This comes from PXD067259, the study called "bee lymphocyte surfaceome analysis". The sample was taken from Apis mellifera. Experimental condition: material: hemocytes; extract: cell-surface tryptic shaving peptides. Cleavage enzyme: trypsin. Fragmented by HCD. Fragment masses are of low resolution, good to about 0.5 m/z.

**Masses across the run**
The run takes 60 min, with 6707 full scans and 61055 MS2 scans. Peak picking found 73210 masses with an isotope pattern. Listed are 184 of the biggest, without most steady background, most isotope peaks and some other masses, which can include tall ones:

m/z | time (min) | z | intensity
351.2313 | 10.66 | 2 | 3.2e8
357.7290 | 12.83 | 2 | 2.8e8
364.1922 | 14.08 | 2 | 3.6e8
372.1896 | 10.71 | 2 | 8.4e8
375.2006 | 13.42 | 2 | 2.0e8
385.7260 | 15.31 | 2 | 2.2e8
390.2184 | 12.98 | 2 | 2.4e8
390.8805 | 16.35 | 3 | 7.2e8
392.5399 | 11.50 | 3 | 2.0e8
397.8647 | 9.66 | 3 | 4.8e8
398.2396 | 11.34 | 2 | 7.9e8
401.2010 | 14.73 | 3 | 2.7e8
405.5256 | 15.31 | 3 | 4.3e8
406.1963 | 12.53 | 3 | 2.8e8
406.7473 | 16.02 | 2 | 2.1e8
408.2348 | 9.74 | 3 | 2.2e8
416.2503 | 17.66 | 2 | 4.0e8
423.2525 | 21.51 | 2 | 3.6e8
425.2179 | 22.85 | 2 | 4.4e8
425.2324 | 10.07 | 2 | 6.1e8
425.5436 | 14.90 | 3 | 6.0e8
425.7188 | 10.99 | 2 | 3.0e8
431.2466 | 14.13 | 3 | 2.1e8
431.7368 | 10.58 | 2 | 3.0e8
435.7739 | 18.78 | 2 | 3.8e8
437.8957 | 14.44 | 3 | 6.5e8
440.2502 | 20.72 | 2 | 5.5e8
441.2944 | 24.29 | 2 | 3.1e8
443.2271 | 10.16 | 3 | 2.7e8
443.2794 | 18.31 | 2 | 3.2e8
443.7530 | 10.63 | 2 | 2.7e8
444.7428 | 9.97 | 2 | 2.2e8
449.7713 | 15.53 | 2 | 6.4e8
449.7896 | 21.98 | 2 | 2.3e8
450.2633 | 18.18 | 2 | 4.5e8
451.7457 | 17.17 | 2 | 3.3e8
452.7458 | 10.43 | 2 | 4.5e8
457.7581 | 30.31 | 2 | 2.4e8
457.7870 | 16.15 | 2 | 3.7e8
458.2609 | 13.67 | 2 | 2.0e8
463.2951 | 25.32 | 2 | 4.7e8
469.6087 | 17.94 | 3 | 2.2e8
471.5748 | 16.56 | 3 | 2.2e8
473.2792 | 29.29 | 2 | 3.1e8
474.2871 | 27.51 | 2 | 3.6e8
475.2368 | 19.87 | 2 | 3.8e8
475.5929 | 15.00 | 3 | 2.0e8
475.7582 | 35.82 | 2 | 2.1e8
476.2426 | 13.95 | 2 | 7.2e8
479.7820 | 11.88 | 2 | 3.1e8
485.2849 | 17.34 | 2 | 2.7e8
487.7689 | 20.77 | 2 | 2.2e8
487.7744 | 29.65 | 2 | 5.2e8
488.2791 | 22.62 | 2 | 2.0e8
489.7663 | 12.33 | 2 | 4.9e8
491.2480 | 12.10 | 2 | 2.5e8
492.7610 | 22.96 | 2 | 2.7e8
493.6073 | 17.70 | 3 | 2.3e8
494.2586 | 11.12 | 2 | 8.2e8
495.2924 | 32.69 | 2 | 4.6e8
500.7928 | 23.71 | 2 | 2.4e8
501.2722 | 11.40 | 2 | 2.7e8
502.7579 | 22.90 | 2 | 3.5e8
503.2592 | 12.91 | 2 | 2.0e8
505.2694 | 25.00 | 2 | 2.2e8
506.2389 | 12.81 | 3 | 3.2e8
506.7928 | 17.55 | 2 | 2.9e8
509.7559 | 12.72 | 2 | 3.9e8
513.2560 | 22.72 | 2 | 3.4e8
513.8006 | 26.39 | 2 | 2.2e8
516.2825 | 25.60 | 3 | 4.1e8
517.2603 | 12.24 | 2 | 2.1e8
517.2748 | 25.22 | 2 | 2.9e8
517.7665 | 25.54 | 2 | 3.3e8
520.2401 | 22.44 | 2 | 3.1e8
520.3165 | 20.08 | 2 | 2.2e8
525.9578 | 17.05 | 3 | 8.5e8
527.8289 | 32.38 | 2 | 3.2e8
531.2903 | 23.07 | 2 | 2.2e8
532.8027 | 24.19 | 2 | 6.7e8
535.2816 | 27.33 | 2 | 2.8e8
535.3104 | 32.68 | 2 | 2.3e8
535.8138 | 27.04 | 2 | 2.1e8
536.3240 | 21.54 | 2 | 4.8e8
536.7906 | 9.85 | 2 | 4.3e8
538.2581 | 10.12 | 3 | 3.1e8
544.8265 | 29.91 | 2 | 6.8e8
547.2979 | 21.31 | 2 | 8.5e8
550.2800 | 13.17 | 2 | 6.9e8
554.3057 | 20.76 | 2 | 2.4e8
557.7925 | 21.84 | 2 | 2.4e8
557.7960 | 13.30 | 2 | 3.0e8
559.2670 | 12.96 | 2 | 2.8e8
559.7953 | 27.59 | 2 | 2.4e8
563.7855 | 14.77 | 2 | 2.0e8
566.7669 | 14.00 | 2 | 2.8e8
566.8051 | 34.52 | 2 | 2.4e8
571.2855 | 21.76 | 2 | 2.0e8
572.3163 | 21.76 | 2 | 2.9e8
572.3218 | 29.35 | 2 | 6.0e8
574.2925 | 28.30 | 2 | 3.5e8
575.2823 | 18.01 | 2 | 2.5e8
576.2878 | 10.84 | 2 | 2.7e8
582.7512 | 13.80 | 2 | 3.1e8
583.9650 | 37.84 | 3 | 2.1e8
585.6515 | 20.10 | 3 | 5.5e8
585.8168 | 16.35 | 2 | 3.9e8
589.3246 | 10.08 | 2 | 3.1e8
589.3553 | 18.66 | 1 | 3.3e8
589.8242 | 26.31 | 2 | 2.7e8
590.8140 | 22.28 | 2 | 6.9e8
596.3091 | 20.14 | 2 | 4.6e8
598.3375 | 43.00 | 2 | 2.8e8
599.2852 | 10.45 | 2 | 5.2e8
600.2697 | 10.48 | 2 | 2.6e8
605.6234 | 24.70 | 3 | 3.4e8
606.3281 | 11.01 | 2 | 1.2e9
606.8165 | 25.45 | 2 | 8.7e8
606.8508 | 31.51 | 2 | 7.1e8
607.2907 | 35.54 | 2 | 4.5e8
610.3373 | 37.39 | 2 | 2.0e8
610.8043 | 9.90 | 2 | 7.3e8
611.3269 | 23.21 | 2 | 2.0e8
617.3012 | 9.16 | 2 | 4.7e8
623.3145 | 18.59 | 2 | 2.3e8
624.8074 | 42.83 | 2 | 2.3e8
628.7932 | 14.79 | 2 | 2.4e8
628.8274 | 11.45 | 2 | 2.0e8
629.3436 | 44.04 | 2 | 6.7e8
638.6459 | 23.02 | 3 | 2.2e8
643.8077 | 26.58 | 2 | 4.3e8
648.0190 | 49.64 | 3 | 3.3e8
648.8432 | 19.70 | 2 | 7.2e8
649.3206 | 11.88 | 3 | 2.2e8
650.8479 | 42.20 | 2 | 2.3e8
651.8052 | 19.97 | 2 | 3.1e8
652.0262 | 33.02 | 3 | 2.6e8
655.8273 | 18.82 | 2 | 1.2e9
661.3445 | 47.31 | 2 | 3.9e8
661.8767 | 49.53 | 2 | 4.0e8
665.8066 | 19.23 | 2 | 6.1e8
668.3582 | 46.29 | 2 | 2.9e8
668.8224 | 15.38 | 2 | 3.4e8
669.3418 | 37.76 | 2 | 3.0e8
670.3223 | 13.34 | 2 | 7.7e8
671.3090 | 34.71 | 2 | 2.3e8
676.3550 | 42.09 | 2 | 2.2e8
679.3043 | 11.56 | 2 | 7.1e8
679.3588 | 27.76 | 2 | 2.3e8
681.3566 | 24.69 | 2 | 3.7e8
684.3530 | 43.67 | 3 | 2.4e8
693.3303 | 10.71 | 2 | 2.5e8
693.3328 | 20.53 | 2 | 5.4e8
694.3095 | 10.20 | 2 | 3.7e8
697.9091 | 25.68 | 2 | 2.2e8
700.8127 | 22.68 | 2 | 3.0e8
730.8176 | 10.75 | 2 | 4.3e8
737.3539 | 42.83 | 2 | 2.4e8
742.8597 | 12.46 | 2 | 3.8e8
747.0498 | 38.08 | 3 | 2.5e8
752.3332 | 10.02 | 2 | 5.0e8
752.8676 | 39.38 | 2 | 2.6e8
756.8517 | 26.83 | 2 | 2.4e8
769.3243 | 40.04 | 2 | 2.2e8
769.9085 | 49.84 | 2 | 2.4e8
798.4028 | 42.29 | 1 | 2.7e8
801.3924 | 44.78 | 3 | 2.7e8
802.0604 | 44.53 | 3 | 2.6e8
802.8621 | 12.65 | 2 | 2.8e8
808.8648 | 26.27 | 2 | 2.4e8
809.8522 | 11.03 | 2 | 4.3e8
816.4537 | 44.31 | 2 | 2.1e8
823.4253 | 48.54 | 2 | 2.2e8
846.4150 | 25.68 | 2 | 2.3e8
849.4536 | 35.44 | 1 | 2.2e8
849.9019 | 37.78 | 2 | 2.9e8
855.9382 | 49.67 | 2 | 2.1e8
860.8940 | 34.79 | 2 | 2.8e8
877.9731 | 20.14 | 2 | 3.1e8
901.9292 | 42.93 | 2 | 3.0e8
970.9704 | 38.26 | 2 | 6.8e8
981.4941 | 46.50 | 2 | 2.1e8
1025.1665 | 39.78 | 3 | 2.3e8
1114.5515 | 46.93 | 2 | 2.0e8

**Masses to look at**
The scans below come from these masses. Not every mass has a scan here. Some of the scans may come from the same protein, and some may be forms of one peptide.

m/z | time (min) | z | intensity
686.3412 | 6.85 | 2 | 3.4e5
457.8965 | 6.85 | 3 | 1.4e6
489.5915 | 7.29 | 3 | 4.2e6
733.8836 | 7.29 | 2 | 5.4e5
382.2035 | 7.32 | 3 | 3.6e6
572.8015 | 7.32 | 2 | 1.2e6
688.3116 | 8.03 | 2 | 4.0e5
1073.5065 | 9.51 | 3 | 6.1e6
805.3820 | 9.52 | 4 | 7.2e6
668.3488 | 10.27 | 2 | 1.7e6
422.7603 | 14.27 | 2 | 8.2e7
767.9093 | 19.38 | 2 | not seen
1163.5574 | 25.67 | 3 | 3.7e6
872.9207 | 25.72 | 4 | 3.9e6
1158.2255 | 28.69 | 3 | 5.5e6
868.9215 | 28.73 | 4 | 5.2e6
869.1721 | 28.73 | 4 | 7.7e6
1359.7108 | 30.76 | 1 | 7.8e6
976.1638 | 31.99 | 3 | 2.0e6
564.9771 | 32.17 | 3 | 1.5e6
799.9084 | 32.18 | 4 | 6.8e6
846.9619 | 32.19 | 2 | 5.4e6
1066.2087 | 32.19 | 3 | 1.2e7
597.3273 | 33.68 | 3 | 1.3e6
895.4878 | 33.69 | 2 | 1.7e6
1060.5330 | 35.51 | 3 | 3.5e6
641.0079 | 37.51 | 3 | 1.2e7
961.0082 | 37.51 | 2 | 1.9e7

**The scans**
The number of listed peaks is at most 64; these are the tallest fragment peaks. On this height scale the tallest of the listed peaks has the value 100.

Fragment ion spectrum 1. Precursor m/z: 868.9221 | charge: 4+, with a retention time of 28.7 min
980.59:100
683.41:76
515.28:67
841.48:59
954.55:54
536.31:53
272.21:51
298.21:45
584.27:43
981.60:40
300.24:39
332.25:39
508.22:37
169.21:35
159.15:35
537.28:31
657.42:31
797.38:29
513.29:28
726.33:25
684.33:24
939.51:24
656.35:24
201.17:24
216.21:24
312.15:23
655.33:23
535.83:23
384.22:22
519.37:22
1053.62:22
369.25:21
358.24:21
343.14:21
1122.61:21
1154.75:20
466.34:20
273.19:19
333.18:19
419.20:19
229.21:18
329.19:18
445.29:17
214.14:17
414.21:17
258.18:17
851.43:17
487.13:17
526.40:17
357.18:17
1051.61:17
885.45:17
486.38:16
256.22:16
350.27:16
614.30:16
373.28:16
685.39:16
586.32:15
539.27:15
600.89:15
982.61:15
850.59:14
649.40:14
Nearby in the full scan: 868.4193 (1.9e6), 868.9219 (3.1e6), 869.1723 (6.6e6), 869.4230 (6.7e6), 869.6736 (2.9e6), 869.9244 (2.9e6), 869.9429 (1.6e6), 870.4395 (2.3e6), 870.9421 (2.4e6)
ID: SASKPDAPMNAEAAAAPASQEAAAAAAAPAEPAPAEAK
Chance of being right: 90%
Ions assigned: y10 at 980.59, y7 at 683.41, y5 at 515.28, y10 iso1 at 981.60, b2 at 159.15, b7 at 657.42, y7 iso1 at 684.33, y2-NH3 at 201.17, b11++ at 535.83, y12 at 1122.61, b7++ or y3-H2O at 329.19, y5++ at 258.18, y11++ at 526.40, y11 at 1051.61, b9 at 885.45, b6 or y6 at 586.32

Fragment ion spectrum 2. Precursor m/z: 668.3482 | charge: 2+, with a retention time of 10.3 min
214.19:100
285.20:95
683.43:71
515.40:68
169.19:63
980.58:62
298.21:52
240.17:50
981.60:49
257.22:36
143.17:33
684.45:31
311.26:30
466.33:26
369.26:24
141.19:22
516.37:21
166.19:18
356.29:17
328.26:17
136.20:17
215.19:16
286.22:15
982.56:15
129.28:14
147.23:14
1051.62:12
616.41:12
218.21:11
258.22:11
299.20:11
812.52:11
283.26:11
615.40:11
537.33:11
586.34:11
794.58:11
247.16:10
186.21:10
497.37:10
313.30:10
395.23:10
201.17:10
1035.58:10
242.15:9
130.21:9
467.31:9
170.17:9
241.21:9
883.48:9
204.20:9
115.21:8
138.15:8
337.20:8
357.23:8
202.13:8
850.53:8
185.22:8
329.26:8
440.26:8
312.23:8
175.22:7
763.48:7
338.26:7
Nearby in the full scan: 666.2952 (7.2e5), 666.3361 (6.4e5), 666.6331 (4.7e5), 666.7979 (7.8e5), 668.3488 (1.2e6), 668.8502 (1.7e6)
Against scan 1, the neutral mass is about 2136.98 Da lighter. The peaks in common include scan 1's y5, y7, y10 and y11.
ID: AAAAAPAEPAPAEAK
Chance of being right: 99%
Ions assigned: b3 at 214.19, b4 at 285.20, y7 at 683.43, y5 at 515.40, y10 at 980.58, y10 iso1 at 981.60, a4 at 257.22, b2 at 143.17, y7 iso1 at 684.45, y5 iso1 at 516.37, b5 at 356.29, a5 at 328.26, y1 at 147.23, y11 at 1051.62, y2 at 218.21, y8 at 812.52, y6 at 586.34, a3 at 186.21, y5-H2O at 497.37, y2-NH3 at 201.17, y9 at 883.48, a2 at 115.21

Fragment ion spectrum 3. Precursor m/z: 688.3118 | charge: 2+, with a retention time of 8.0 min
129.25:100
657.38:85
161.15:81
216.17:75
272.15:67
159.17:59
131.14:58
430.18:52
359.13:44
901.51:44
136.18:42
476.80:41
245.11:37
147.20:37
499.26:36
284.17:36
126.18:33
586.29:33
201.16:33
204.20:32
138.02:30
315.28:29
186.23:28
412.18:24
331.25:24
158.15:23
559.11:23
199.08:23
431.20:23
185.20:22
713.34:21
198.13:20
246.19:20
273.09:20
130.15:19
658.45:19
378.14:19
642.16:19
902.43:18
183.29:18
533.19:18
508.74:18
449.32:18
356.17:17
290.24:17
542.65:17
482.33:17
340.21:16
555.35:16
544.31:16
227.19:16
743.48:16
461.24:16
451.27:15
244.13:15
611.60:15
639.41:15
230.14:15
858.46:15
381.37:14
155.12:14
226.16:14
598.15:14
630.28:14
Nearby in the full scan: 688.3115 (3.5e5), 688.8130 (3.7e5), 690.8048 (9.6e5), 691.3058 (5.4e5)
ID: SASKPDAPM(+15.99)NAEAA
Chance of being right: 99%
Ions assigned: b7 at 657.38, y2 at 161.15, b2 at 159.17, a2 at 131.14, b9 at 901.51, b6 at 586.29, b3 at 246.19, b7 iso1 at 658.45, b9 iso1 at 902.43, b4-H2O at 356.17, y3 at 290.24, b7-H2O at 639.41

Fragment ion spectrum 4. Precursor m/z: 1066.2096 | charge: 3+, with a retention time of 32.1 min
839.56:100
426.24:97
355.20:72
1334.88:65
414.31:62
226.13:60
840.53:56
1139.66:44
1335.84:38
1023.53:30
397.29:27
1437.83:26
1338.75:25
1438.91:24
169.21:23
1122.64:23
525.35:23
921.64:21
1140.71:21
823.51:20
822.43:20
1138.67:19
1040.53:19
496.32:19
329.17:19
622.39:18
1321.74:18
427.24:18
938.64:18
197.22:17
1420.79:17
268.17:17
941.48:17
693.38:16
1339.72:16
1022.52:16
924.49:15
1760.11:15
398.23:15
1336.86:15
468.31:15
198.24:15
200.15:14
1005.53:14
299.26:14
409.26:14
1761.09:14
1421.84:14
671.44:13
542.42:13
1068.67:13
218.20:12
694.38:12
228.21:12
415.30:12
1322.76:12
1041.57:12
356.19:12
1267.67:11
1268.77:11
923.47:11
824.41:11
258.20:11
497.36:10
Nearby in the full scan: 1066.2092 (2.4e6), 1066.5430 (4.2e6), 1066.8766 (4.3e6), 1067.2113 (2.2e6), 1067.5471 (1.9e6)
ID: QAASESHETVVQAVPQEAPVAEVPAEQPVAK
Chance of being right: 99%
Ions assigned: y8 at 839.56, y13 at 1334.88, y4 at 414.31, b11 at 1139.66, y13 iso1 at 1335.84, b10-NH3 or y30+++ at 1023.53, y4-NH3 at 397.29, b14 at 1437.83, b13 at 1338.75, b14 iso1 at 1438.91, b11-NH3 at 1122.64, b11 iso1 at 1140.71, b8-H2O at 822.43, y11 at 1138.67, b10 at 1040.53, b13-NH3 at 1321.74, y9 at 938.64, b9 at 941.48, b7-H2O at 693.38, b13 iso1 at 1339.72, b10-H2O at 1022.52, b9-NH3 at 924.49, y17 at 1760.11, b2 at 200.15, y3-H2O at 299.26, y17 iso1 at 1761.09, y6 at 671.44, y5 at 542.42, y2 at 218.20, y4 iso1 at 415.30, b13-NH3 iso1 at 1322.76, b10 iso1 at 1041.57, b12 at 1267.67, b12 iso1 at 1268.77, b9-H2O at 923.47

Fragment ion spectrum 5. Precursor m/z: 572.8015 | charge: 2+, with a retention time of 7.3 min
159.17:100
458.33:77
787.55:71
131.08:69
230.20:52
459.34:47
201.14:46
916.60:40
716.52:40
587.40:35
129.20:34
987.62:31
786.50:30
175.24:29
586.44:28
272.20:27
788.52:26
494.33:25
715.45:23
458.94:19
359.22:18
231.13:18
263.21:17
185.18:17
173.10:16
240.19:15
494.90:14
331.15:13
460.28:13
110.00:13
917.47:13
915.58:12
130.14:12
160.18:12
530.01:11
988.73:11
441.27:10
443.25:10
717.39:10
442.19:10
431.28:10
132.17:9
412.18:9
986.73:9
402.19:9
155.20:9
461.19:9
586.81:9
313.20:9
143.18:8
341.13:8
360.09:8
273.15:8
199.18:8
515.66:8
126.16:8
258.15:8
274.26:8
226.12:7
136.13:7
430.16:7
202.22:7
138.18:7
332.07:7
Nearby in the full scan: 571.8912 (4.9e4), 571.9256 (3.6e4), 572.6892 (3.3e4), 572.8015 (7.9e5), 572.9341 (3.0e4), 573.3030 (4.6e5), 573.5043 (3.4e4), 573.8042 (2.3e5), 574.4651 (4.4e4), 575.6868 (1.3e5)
ID: SAAEAEKPSVR
Chance of being right: 99%
Ions assigned: b2 at 159.17, y4 at 458.33, a2 at 131.08, b3 at 230.20, y7 at 786.50, y1 at 175.24, y5 at 586.44, y6 at 715.45, b4 at 359.22, a4 at 331.15, y8 at 915.58, y4-NH3 at 441.27, b5-H2O at 412.18, y9 at 986.73, b4-H2O at 341.13, y2 at 274.26, b5 at 430.16

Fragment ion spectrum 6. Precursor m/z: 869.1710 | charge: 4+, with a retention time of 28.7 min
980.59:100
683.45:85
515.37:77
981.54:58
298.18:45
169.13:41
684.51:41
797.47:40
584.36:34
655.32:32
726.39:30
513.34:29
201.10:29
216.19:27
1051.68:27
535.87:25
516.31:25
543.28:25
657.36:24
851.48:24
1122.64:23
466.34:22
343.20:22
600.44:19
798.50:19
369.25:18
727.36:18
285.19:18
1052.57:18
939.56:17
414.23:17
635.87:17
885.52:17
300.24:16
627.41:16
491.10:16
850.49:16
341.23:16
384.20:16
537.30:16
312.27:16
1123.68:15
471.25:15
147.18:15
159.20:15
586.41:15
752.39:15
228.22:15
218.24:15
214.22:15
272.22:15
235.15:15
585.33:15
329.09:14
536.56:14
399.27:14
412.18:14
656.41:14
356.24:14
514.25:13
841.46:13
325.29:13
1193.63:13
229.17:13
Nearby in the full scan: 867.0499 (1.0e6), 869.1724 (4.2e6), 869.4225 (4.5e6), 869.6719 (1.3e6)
ID: SASKPDAPMNAEAAAAPASQEAAAAAAAPAEPAPAEAK with an M+1 precursor
Chance of being right: 90%
Ions assigned: y10 at 980.59, y7 at 683.45, y5 at 515.37, y10 iso1 at 981.54, y7 iso1 at 684.51, y11 at 1051.68, b11++ at 535.87, y5 iso1 at 516.31, b7 at 657.36, y12 at 1122.64, b12++ at 600.44, b13++ at 635.87, b9 at 885.52, y12 iso1 at 1123.68, b5 at 471.25, y1 at 147.18, b2 at 159.20, y6 at 586.41, b3-H2O at 228.22, y2 at 218.24, b4-H2O at 356.24, y13 at 1193.63

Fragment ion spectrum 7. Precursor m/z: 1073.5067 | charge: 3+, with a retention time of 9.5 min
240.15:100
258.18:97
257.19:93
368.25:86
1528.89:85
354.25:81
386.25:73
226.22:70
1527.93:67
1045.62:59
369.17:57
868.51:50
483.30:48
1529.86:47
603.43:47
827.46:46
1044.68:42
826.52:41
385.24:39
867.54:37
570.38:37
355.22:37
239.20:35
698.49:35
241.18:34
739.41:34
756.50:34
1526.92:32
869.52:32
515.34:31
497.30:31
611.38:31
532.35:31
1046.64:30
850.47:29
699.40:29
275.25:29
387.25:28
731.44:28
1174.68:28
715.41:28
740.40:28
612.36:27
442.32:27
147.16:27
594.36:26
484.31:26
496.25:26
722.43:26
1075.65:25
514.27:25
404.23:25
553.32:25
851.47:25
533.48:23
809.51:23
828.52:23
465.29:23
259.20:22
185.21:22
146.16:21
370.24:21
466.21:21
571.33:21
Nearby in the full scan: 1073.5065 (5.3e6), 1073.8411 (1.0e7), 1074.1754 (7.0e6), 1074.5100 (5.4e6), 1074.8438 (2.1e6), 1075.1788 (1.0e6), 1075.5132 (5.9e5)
ID: LAEQQQQPQQEQQQPQQEGQQQAQEQK
Chance of being right: 99%
Ions assigned: y2-H2O at 257.19, b26-H2O++ at 1527.93, y5 at 603.43, y9 at 1044.68, b7 at 826.52, b5 at 570.38, b6 at 698.49, y13 at 1526.92, y4 at 532.35, y2 at 275.25, y6 at 731.44, y12++ at 715.41, b4 at 442.32, y1 at 147.16, y18-H2O++ at 1075.65, y4-H2O at 514.27, y3 at 404.23, b5-NH3 at 553.32, b7-NH3 at 809.51, b2 at 185.21

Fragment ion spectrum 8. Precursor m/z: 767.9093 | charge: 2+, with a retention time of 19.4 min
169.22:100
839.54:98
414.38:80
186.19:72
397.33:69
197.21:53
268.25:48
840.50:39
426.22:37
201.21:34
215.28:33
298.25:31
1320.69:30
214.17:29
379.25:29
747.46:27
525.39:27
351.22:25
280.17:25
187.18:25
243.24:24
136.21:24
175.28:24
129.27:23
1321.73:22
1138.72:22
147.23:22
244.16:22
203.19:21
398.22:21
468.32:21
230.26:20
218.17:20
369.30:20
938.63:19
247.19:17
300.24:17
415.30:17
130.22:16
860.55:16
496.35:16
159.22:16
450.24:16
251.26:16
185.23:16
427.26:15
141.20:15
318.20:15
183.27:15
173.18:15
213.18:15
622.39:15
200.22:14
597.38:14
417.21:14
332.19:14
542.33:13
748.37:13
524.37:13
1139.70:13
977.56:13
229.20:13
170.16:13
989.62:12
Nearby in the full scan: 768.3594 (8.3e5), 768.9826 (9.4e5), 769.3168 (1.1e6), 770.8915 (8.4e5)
Against scan 4, this peptide measures about 1661.80 Da lighter. Shared peaks include scan 4's y2, y4, y5, y8, y9 and y11.
ID: EAPVAEVPAEQPVAK
Chance of being right: 99%
Ions assigned: y8 at 839.54, y4 at 414.38, b4 at 397.33, y8 iso1 at 840.50, b2 at 201.21, b3 at 298.25, b4-H2O at 379.25, y5-NH3 or y10-H2O++ at 525.39, b3-H2O at 280.17, y1-H2O at 129.27, y11 at 1138.72, y1 at 147.23, b4 iso1 at 398.22, b5 at 468.32, y2 at 218.17, a4 at 369.30, y9 at 938.63, y3-NH3 at 300.24, y4 iso1 at 415.30, b5-H2O at 450.24, a2 at 173.18, y2-H2O at 200.22, b6 at 597.38, y5 at 542.33, y5-H2O at 524.37, y11 iso1 at 1139.70

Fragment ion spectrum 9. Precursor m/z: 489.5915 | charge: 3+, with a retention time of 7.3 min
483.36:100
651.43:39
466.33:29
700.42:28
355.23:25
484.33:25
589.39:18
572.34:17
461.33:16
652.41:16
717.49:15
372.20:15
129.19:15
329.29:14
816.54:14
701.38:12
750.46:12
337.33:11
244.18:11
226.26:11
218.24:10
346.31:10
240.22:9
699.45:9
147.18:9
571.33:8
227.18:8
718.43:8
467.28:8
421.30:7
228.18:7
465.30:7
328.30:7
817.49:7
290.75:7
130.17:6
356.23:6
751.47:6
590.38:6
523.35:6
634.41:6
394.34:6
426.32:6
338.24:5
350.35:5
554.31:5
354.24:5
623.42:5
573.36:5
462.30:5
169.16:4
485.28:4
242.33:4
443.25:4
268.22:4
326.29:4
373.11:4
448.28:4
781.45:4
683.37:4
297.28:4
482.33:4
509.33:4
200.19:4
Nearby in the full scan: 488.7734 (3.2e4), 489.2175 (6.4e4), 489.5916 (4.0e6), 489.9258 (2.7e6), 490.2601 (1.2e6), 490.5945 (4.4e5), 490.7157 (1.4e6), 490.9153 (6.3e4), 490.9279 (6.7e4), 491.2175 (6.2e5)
ID: KPEQPAVQQDQAK
Chance of being right: 99%
Ions assigned: b4 at 483.36, b6 at 651.43, b4-NH3 at 466.33, y6-NH3 at 700.42, b3 at 355.23, b4 iso1 at 484.33, y5 at 589.39, y5-NH3 at 572.34, y4 at 461.33, b6 iso1 at 652.41, y6 at 717.49, y1-H2O at 129.19, y3-NH3 at 329.29, y7 at 816.54, y6-NH3 iso1 at 701.38, b7 at 750.46, b3-H2O at 337.33, b2 at 226.26, y2 at 218.24, y3 at 346.31, y6-H2O at 699.45, y1 at 147.18, y5-H2O at 571.33, y6 iso1 at 718.43, b4-NH3 iso1 at 467.28, b4-H2O at 465.30, y3-H2O at 328.30, y7 iso1 at 817.49, b5++ at 290.75, b3 iso1 at 356.23, b7 iso1 at 751.47, y5 iso1 at 590.38, b6-NH3 at 634.41, y5-NH3 iso1 at 573.36, y4 iso1 at 462.30, b6++ at 326.29, y2-H2O at 200.19

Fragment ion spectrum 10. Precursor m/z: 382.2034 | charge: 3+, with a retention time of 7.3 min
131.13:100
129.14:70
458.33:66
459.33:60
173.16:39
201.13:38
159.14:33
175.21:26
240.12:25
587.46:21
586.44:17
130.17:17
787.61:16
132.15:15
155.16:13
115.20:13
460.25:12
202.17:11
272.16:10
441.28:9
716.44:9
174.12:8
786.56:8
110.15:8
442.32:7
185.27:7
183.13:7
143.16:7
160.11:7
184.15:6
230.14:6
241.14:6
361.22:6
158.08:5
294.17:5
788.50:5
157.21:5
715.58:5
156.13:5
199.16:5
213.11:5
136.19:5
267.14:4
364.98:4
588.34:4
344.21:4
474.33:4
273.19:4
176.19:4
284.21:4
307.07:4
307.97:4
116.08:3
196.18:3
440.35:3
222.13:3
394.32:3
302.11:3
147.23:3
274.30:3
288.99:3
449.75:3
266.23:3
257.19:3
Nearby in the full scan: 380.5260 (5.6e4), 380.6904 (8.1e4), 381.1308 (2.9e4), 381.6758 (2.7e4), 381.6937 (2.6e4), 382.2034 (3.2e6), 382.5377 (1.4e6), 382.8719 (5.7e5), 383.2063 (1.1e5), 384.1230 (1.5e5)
Same neutral mass as scan 5, in a different charge state and at about the same time. The peaks in common include that scan's b2, b3, y1, y4, y5, y6 and y7.
ID: SAAEAEKPSVR
Chance of being right: 99%
Ions assigned: a2 at 131.13, y4 at 458.33, b2 at 159.14, y1 at 175.21, y5 at 586.44, y4-NH3 at 441.28, y7 at 786.56, b3 at 230.14, y3 at 361.22, y1-H2O at 157.21, y6 at 715.58, y4-H2O at 440.35

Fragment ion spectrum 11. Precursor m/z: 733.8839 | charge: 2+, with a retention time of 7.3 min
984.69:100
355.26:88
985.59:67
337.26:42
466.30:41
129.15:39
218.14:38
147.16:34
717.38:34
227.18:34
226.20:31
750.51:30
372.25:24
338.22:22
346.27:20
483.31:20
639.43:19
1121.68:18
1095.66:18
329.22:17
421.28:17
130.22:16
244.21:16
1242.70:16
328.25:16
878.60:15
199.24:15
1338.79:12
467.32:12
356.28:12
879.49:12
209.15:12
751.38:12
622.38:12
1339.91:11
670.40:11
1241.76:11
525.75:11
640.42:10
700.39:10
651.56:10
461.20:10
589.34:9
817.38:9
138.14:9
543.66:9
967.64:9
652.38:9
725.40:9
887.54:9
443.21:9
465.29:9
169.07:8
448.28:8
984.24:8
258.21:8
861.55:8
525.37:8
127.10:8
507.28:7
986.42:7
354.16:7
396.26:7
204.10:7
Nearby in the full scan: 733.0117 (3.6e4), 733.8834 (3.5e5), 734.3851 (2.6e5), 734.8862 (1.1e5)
Same neutral mass as scan 9, in a different charge state and at about the same time. Recurring here: scan 9's b4, b7, y1, y2, y3, y4, y5 and y6.
ID: KPEQPAVQQDQAK
Chance of being right: 99%
Ions assigned: y9 at 984.69, b3 at 355.26, y9 iso1 at 985.59, b3-H2O at 337.26, b4-NH3 at 466.30, y1-H2O at 129.15, y2 at 218.14, y1 at 147.16, y6 at 717.38, b2 at 226.20, b7 at 750.51, y3 at 346.27, b4 at 483.31, b10 at 1121.68, y3-NH3 at 329.22, y3-H2O at 328.25, b8 at 878.60, y12 at 1338.79, b4-NH3 iso1 at 467.32, b3 iso1 at 356.28, b2-NH3 at 209.15, b7 iso1 at 751.38, y12 iso1 at 1339.91, y11 at 1241.76, y6-NH3 at 700.39, y4 at 461.20, y5 at 589.34, y8 at 887.54, y4-H2O at 443.21, b4-H2O at 465.29, b8-NH3 at 861.55

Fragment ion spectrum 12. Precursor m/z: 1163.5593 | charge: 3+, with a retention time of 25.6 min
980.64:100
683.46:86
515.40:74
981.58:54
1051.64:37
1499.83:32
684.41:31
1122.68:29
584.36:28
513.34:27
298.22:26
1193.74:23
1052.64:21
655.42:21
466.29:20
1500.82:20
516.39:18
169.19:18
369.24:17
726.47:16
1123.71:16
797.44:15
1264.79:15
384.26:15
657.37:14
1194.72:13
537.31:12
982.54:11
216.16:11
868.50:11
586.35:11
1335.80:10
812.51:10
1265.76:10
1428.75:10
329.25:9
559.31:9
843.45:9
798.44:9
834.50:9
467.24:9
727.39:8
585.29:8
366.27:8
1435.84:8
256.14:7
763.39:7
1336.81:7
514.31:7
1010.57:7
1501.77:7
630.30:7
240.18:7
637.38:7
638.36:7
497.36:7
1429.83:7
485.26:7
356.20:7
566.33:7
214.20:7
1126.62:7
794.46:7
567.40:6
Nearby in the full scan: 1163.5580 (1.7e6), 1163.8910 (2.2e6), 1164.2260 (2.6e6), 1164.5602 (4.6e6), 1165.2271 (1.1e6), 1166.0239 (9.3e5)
Relative to scan 1, this peptide measures about 16.00 Da heavier. The peaks in common include scan 1's b7, y5, y7, y10, y11 and y12.
ID: SASKPDAPM(+15.99)NAEAAAAPASQEAAAAAAAPAEPAPAEAK
Chance of being right: 90%
Ions assigned: y10 at 980.64, y7 at 683.46, y5 at 515.40, y10 iso1 at 981.58, y11 at 1051.64, b16 at 1499.83, y7 iso1 at 684.41, y12 at 1122.68, y13 at 1193.74, y11 iso1 at 1052.64, b16 iso1 at 1500.82, y5 iso1 at 516.39, a8 at 726.47, y12 iso1 at 1123.71, y14 at 1264.79, b7 at 657.37, y13 iso1 at 1194.72, b6 or y6 at 586.35, y15 at 1335.80, y8 at 812.51, y14 iso1 at 1265.76, b15 at 1428.75, y3-H2O or b7++ at 329.25, b18++ at 834.50, y15 iso1 at 1336.81, y5-H2O at 497.36, b15 iso1 at 1429.83, y8-H2O at 794.46

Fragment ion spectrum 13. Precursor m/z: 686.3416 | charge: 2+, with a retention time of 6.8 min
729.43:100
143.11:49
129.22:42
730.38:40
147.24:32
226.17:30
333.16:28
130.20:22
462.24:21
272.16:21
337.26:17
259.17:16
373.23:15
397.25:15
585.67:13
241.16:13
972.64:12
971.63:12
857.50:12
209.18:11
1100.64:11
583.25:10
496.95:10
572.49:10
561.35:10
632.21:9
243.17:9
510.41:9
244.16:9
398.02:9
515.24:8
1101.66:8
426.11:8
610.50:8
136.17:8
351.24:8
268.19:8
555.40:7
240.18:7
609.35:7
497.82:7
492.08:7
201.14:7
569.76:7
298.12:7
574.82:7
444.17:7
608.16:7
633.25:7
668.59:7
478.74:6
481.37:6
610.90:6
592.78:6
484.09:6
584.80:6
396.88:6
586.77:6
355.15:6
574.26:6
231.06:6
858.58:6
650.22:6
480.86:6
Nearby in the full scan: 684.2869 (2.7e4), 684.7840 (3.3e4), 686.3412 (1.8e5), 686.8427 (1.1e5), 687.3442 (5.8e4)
ID: AAEENKPAVEGEK
Chance of being right: 99%
Ions assigned: y7 at 729.43, b2 at 143.11, y1-H2O at 129.22, y7 iso1 at 730.38, y1 at 147.24, y3 at 333.16, y4 at 462.24, b3 at 272.16, y2-NH3 at 259.17, a4 at 373.23, y9 at 971.63, y8 at 857.50, y10 at 1100.64, y5 at 561.35, b5 at 515.24, y10 iso1 at 1101.66, y4-H2O at 444.17, y8 iso1 at 858.58

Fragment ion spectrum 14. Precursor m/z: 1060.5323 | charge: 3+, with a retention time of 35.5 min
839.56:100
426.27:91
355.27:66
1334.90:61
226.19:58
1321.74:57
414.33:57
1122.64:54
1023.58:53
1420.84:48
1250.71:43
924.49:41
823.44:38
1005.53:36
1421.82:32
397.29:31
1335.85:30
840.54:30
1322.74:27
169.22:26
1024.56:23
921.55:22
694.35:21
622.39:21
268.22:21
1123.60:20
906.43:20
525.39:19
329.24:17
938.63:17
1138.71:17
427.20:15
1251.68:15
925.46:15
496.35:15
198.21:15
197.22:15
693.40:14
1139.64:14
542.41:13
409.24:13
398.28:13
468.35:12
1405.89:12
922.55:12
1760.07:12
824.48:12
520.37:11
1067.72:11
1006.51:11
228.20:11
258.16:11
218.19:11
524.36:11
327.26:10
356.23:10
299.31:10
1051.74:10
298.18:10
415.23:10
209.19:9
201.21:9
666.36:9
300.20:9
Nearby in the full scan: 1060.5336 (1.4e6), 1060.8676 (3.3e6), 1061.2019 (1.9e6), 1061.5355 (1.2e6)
Against scan 4, this peptide measures about 17.03 Da lighter. Shared peaks include scan 4's y2, y4, y5, y8, y9, y11, y13 and y17. Shifted by that mass: that scan's b9 to 924.49, b10 to 1023.58, b11 to 1122.64, b12 to 1250.71, b13 to 1321.74.
ID: (-17.03)-QAASESHETVVQAVPQEAPVAEVPAEQPVAK
Chance of being right: 99%
Ions assigned: y8 at 839.56, y13 at 1334.90, a3 at 226.19, b13 at 1321.74, y4 at 414.33, b11 at 1122.64, b10 at 1023.58, b14 at 1420.84, b12 at 1250.71, b9 at 924.49, b8 at 823.44, b10-H2O at 1005.53, b14 iso1 at 1421.82, y13 iso1 at 1335.85, y8 iso1 at 840.54, b13 iso1 at 1322.74, b10 iso1 at 1024.56, b7 at 694.35, b11 iso1 at 1123.60, b9-H2O at 906.43, y5-NH3 at 525.39, y9 at 938.63, y11 at 1138.71, b12 iso1 at 1251.68, b9 iso1 at 925.46, y11 iso1 at 1139.64, y5 at 542.41, y14 at 1405.89, y17 at 1760.07, b8 iso1 at 824.48, y10 at 1067.72, y2 at 218.19, y5-H2O at 524.36, y3-H2O at 299.31, y4 iso1 at 415.23, y2-NH3 at 201.21, a7 at 666.36

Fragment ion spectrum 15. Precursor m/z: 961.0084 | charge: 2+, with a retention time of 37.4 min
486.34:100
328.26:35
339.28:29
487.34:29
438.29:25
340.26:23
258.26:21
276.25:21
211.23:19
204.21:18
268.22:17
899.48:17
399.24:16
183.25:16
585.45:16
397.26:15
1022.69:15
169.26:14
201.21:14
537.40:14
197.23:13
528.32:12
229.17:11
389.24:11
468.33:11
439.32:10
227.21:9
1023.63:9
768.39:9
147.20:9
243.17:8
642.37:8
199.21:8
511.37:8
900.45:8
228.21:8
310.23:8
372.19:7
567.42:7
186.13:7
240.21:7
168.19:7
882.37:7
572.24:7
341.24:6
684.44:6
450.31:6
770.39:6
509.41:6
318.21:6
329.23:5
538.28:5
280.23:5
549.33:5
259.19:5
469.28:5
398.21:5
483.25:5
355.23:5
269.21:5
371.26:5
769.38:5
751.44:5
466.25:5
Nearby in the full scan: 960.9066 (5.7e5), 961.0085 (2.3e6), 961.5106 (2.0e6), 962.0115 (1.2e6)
ID: MPVAENQEPLQVVPLEK
Chance of being right: 99%
Ions assigned: y4 at 486.34, b3 at 328.26, y4 iso1 at 487.34, y2-H2O at 258.26, y2 at 276.25, b2-H2O at 211.23, b8 at 899.48, b4 at 399.24, y5 at 585.45, y9 at 1022.69, a2 at 201.21, b5 at 528.32, b2 at 229.17, y3 at 389.24, y4-H2O at 468.33, y9 iso1 at 1023.63, y1 at 147.20, b6 at 642.37, b8 iso1 at 900.45, b3-H2O at 310.23, y3-NH3 at 372.19, b8-NH3 at 882.37, y6 at 684.44, b7 at 770.39

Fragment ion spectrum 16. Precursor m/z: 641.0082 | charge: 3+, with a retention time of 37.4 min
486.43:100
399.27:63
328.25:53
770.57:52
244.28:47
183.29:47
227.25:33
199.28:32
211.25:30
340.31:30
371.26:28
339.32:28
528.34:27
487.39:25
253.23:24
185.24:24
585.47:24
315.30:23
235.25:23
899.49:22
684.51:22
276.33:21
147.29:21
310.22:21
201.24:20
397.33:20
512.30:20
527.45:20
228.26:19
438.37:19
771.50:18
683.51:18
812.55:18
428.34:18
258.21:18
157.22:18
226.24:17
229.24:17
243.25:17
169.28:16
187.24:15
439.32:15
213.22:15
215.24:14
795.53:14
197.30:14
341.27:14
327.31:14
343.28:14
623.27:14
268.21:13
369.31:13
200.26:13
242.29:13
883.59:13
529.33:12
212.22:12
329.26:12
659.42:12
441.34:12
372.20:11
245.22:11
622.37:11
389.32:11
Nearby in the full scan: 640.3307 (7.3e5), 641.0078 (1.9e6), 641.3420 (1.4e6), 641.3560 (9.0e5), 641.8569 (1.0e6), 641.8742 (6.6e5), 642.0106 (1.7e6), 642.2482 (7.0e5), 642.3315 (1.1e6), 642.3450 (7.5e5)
The same neutral mass as scan 15, in a different charge state and at about the same time. The peaks in common include that scan's b7, b8, y1, y2, y3, y4, y5 and y6.
ID: MPVAENQEPLQVVPLEK
Chance of being right: 99%
Ions assigned: y4 at 486.43, b4 at 399.27, b3 at 328.25, b7 at 770.57, b2-H2O at 211.25, a4 or y3-H2O at 371.26, b5 at 528.34, y4 iso1 at 487.39, y5 at 585.47, b8 at 899.49, y6 at 684.51, y2 at 276.33, y1 at 147.29, b3-H2O at 310.22, a2 at 201.24, b7 iso1 at 771.50, y7 at 812.55, y2-H2O at 258.21, y7-NH3 at 795.53, b5 iso1 at 529.33, y3 at 389.32

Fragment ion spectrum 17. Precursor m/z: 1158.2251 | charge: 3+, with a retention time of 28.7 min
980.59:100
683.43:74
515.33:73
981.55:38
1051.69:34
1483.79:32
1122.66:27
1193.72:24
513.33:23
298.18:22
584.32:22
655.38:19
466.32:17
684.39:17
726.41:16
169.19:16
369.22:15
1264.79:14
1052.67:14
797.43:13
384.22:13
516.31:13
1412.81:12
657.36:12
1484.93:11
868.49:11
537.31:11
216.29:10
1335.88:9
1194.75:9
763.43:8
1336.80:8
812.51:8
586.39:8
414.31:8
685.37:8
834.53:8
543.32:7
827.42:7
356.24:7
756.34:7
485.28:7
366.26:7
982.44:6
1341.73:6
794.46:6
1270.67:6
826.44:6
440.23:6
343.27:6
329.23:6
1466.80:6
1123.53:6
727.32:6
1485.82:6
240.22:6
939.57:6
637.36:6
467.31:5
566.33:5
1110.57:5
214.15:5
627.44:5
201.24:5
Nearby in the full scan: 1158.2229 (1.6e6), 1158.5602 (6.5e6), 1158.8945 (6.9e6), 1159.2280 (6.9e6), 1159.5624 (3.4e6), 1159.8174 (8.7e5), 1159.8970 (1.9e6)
Same neutral mass as scan 1, in a different charge state and at about the same time. Recurring here: scan 1's b7, y5, y7, y10, y11 and y12.
ID: SASKPDAPMNAEAAAAPASQEAAAAAAAPAEPAPAEAK
Chance of being right: 90%
Ions assigned: y10 at 980.59, y7 at 683.43, y5 at 515.33, y10 iso1 at 981.55, y11 at 1051.69, b16 at 1483.79, y12 at 1122.66, y13 at 1193.72, y7 iso1 at 684.39, a8 at 726.41, y14 at 1264.79, y11 iso1 at 1052.67, y5 iso1 at 516.31, b15 at 1412.81, b7 at 657.36, b16 iso1 at 1484.93, y15 at 1335.88, y13 iso1 at 1194.75, y15 iso1 at 1336.80, y8 at 812.51, b4-H2O at 356.24, b14 at 1341.73, y8-H2O at 794.46, b13 at 1270.67, b18++ at 826.44, b16-NH3 at 1466.80, y12 iso1 at 1123.53, y2-NH3 at 201.24

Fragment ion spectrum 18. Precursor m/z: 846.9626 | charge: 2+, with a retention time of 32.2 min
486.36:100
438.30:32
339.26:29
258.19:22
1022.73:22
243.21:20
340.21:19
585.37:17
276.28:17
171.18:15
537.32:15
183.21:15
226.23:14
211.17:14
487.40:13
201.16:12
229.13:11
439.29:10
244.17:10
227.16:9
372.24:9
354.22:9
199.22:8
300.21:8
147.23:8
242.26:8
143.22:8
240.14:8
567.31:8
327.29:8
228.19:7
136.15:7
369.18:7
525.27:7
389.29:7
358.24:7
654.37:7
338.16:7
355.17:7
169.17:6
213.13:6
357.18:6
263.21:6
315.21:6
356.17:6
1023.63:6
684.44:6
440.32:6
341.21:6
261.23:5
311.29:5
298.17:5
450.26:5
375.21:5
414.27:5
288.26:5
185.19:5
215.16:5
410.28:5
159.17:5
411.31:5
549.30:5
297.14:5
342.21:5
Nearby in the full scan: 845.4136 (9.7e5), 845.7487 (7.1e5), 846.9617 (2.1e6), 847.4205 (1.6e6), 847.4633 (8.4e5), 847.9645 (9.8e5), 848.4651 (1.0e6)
Against scan 15, this peptide measures about 228.09 Da lighter. Shared peaks include scan 15's y1, y2, y3, y4, y5, y6 and y9. Shifted by that mass: scan 15's b4 to 171.18 (b2 here), b5 to 300.21 (b3 here), b6 to 414.27 (b4 here).
ID: VAENQEPLQVVPLEK
Chance of being right: 99%
Ions assigned: y4 at 486.36, y2-H2O at 258.19, y9 at 1022.73, y5 at 585.37, y2 at 276.28, b2 at 171.18, y4 iso1 at 487.40, y3-NH3 at 372.24, b3 at 300.21, y1 at 147.23, a2 at 143.22, b5-NH3 at 525.27, y3 at 389.29, b6-NH3 at 654.37, y9 iso1 at 1023.63, y6 at 684.44, b4 at 414.27

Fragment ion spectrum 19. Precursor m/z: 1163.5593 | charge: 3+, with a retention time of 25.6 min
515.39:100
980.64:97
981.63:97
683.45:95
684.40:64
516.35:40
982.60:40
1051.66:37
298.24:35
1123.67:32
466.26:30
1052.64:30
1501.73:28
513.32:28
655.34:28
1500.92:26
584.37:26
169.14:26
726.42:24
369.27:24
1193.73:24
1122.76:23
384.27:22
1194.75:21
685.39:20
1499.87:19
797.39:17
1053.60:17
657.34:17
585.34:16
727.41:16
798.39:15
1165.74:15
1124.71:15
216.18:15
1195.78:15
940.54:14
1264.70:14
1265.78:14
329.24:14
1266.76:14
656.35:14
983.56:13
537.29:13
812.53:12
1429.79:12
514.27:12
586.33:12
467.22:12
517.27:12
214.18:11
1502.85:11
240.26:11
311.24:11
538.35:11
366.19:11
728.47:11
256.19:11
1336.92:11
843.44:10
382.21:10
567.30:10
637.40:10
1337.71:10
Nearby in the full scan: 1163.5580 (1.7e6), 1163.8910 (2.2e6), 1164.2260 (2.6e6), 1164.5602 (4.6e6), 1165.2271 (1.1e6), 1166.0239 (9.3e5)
The same precursor as scan 12 and at about the same time. The peaks in common include that scan's y5, y7, y8, y10, y11, y12, y13 and y14.
ID: SASKPDAPM(+15.99)NAEAAAAPASQEAAAAAAAPAEPAPAEAK
Chance of being right: 90%
Ions assigned: y5 at 515.39, y10 at 980.64, y7 at 683.45, y5 iso1 at 516.35, y11 at 1051.66, y11 iso1 at 1052.64, y33-H2O++ at 1500.92, y13 at 1193.73, y12 at 1122.76, y13 iso1 at 1194.75, b16 at 1499.87, b7 at 657.34, y14 at 1264.70, y14 iso1 at 1265.78, y3-H2O or b7++ at 329.24, y8 at 812.53

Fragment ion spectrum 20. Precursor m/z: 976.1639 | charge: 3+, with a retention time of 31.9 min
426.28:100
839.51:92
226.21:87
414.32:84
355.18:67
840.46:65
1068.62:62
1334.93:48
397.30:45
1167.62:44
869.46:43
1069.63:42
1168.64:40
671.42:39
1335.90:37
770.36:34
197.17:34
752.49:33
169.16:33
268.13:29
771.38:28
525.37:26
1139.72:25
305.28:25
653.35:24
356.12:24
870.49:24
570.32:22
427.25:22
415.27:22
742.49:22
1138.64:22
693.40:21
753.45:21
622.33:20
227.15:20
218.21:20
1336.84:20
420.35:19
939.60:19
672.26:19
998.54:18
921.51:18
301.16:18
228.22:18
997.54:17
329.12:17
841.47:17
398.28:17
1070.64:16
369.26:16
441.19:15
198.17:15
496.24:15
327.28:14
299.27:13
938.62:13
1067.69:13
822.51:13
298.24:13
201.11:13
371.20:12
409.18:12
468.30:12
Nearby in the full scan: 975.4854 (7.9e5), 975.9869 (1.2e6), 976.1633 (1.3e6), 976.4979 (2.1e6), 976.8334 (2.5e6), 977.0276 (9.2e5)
Relative to scan 4, the neutral mass is about 270.14 Da lighter. The peaks in common include that scan's y2, y4, y6, y8, y9, y11 and y13. Shifted by that mass: that scan's b10 to 770.36 (b7 here), b11 to 869.46 (b8 here), b12 to 997.54 (b9 here), b13 to 1068.62 (b10 here), b14 to 1167.62 (b11 here).
ID: SESHETVVQAVPQEAPVAEVPAEQPVAK
Chance of being right: 99%
Ions assigned: y8 at 839.51, y4 at 414.32, b10 at 1068.62, y13 at 1334.93, y4-NH3 at 397.30, b11 at 1167.62, b8 at 869.46, b10 iso1 at 1069.63, b11 iso1 at 1168.64, y6 at 671.42, y13 iso1 at 1335.90, b7 at 770.36, y5-NH3 at 525.37, b6-H2O or y6-H2O at 653.35, b8 iso1 at 870.49, b5 at 570.32, y4 iso1 at 415.27, y7 at 742.49, y11 at 1138.64, y2 at 218.21, y8++ at 420.35, y6 iso1 at 672.26, b9 at 997.54, y4-NH3 iso1 at 398.28, b4 at 441.19, y3-H2O at 299.27, y9 at 938.62, y10 at 1067.69, y8-NH3 at 822.51

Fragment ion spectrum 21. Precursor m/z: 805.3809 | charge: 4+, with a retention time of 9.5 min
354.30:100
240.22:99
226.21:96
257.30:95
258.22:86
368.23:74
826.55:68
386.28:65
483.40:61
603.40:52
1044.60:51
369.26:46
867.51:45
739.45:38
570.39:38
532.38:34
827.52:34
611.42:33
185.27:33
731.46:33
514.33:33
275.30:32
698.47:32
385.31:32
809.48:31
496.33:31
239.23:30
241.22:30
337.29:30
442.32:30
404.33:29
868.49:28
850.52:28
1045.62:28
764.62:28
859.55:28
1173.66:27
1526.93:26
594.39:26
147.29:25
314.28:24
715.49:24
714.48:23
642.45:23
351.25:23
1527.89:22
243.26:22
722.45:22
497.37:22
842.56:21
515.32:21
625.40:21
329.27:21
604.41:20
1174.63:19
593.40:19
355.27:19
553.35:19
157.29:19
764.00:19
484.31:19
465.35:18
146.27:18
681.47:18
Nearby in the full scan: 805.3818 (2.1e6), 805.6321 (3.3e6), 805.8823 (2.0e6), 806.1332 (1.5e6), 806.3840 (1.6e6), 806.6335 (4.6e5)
Same neutral mass as scan 7, in a different charge state and at about the same time. The peaks in common include that scan's y2, y3, y4, y5, y6, y9, y12++ and y13.
ID: LAEQQQQPQQEQQQPQQEGQQQAQEQK
Chance of being right: 99%
Ions assigned: y2-H2O at 257.30, b7 at 826.55, y5 at 603.40, y9 at 1044.60, b5 at 570.39, y4 at 532.38, b7 iso1 at 827.52, b2 at 185.27, y6 at 731.46, y2 at 275.30, b6 at 698.47, b7-NH3 at 809.48, b4 at 442.32, y3 at 404.33, y9 iso1 at 1045.62, y7 at 859.55, y10 at 1173.66, y13 at 1526.93, y1 at 147.29, b3 at 314.28, y12++ at 715.49, y6-NH3 at 714.48, y13 iso1 at 1527.89, y7-NH3 at 842.56, y5 iso1 at 604.41, y10 iso1 at 1174.63, b5-NH3 at 553.35, a2 at 157.29, y13++ at 764.00, b6-NH3 at 681.47

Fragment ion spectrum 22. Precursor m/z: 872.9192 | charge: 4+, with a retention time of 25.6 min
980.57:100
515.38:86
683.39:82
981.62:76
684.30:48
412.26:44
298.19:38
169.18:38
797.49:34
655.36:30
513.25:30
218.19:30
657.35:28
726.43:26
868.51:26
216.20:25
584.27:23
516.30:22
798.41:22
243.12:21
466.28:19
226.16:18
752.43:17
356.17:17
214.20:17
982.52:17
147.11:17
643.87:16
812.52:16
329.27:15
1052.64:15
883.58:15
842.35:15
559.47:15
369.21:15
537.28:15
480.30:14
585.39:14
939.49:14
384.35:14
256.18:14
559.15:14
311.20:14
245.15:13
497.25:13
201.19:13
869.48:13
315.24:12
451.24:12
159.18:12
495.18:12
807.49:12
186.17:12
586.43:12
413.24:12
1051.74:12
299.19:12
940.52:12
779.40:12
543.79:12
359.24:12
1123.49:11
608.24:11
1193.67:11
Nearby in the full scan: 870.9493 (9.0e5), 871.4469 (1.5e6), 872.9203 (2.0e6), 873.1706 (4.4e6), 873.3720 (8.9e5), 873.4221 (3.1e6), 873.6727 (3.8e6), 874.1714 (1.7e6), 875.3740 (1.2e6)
The same neutral mass as scan 12, at another charge and at about the same time. The peaks in common include that scan's b7, y5, y7, y8, y10 and y13.
ID: SASKPDAPM(+15.99)NAEAAAAPASQEAAAAAAAPAEPAPAEAK
Chance of being right: 90%
Ions assigned: y10 at 980.57, y5 at 515.38, y7 at 683.39, y10 iso1 at 981.62, y7 iso1 at 684.30, y2 at 218.19, b7 at 657.35, a8 at 726.43, y5 iso1 at 516.30, y1 at 147.11, b13++ at 643.87, y8 at 812.52, b7++ or y3-H2O at 329.27, y9 at 883.58, y2-NH3 at 201.19, b9++ at 451.24, b2 at 159.18, b11++ at 543.79, y13 at 1193.67

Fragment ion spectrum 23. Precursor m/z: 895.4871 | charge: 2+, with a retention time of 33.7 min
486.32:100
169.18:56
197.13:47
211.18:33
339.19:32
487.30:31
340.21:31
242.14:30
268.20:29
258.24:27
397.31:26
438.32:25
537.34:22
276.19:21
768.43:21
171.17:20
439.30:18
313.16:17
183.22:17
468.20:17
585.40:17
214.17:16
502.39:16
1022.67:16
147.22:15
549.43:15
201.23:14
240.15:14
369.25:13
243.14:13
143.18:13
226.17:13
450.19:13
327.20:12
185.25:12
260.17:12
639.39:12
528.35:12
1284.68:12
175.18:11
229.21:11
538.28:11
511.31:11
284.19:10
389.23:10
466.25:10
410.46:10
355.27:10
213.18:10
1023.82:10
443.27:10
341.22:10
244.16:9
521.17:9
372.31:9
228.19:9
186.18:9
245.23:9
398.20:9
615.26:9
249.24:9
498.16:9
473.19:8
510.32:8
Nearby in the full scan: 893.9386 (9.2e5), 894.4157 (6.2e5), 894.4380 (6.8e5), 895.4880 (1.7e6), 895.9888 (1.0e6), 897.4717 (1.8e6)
Against scan 18, the neutral mass is about 97.05 Da heavier. Recurring here: that scan's y1, y2, y3, y4, y5 and y9. Moved by the same mass: that scan's b2 to 268.20 (b3 here), b3 to 397.31 (b4 here), b4 to 511.31 (b5 here).
ID: PVAENQEPLQVVPLEK
Chance of being right: 99%
Ions assigned: y4 at 486.32, a2 at 169.18, b2 at 197.13, y4 iso1 at 487.30, b3 at 268.20, b4 at 397.31, y2 at 276.19, b7 at 768.43, y5 at 585.40, y9 at 1022.67, y1 at 147.22, a3 at 240.15, a4 at 369.25, b6 at 639.39, b5 at 511.31, y3 at 389.23, y9 iso1 at 1023.82, b4 iso1 at 398.20

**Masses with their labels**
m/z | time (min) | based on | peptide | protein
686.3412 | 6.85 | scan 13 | AAEENKPAVEGEK | Neurofilament heavy polypeptide (A0A7M7FZR7)
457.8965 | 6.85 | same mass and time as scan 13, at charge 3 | AAEENKPAVEGEK | Neurofilament heavy polypeptide (A0A7M7FZR7)
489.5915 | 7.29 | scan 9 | KPEQPAVQQDQAK | Neurofilament heavy polypeptide (A0A7M7FZR7)
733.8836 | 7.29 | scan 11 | KPEQPAVQQDQAK | Neurofilament heavy polypeptide (A0A7M7FZR7)
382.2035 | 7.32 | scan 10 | SAAEAEKPSVR | Neurofilament heavy polypeptide (A0A7M7FZR7)
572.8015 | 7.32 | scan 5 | SAAEAEKPSVR | Neurofilament heavy polypeptide (A0A7M7FZR7)
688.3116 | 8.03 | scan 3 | SASKPDAPM(+15.99)NAEAA | Neurofilament heavy polypeptide (A0A7M7FZR7)
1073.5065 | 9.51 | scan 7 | LAEQQQQPQQEQQQPQQEGQQQAQEQK | Neurofilament heavy polypeptide (A0A7M7FZR7)
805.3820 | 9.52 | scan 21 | LAEQQQQPQQEQQQPQQEGQQQAQEQK | Neurofilament heavy polypeptide (A0A7M7FZR7)
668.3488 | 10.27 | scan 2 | AAAAAPAEPAPAEAK | Neurofilament heavy polypeptide (A0A7M7FZR7)
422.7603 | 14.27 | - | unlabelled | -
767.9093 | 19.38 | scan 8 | EAPVAEVPAEQPVAK | Neurofilament heavy polypeptide (A0A7M7FZR7)
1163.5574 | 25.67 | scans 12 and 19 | SASKPDAPM(+15.99)NAEAAAAPASQEAAAAAAAPAEPAPAEAK | Neurofilament heavy polypeptide (A0A7M7FZR7)
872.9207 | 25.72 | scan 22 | SASKPDAPM(+15.99)NAEAAAAPASQEAAAAAAAPAEPAPAEAK | Neurofilament heavy polypeptide (A0A7M7FZR7)
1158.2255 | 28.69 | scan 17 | SASKPDAPMNAEAAAAPASQEAAAAAAAPAEPAPAEAK | Neurofilament heavy polypeptide (A0A7M7FZR7)
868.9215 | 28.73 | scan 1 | SASKPDAPMNAEAAAAPASQEAAAAAAAPAEPAPAEAK | Neurofilament heavy polypeptide (A0A7M7FZR7)
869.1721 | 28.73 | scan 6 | SASKPDAPMNAEAAAAPASQEAAAAAAAPAEPAPAEAK with an M+1 precursor | Neurofilament heavy polypeptide (A0A7M7FZR7)
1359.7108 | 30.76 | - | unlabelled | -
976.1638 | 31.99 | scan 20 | SESHETVVQAVPQEAPVAEVPAEQPVAK | Neurofilament heavy polypeptide (A0A7M7FZR7)
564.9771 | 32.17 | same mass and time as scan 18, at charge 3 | VAENQEPLQVVPLEK | Neurofilament heavy polypeptide (A0A7M7FZR7)
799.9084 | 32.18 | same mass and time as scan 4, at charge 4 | QAASESHETVVQAVPQEAPVAEVPAEQPVAK | Neurofilament heavy polypeptide (A0A7M7FZR7)
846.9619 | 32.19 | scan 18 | VAENQEPLQVVPLEK | Neurofilament heavy polypeptide (A0A7M7FZR7)
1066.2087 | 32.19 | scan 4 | QAASESHETVVQAVPQEAPVAEVPAEQPVAK | Neurofilament heavy polypeptide (A0A7M7FZR7)
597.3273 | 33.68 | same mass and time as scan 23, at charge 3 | PVAENQEPLQVVPLEK | Neurofilament heavy polypeptide (A0A7M7FZR7)
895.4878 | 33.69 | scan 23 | PVAENQEPLQVVPLEK | Neurofilament heavy polypeptide (A0A7M7FZR7)
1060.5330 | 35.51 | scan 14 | (-17.03)-QAASESHETVVQAVPQEAPVAEVPAEQPVAK | Neurofilament heavy polypeptide (A0A7M7FZR7)
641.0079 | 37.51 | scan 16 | MPVAENQEPLQVVPLEK | Neurofilament heavy polypeptide (A0A7M7FZR7)
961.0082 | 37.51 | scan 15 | MPVAENQEPLQVVPLEK | Neurofilament heavy polypeptide (A0A7M7FZR7)

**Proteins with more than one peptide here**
- Scans 1, 2, 3, 4, 5, 6, 7, 8, 9, 10, 11, 12, 13, 14, 15, 16, 17, 18, 19, 20, 21, 22 and 23: 13 peptides of Neurofilament heavy polypeptide (LOC725960, A0A7M7FZR7). These scans cover residues 21-86, 126-152, 170-200 and 296-321 of its 491 residues.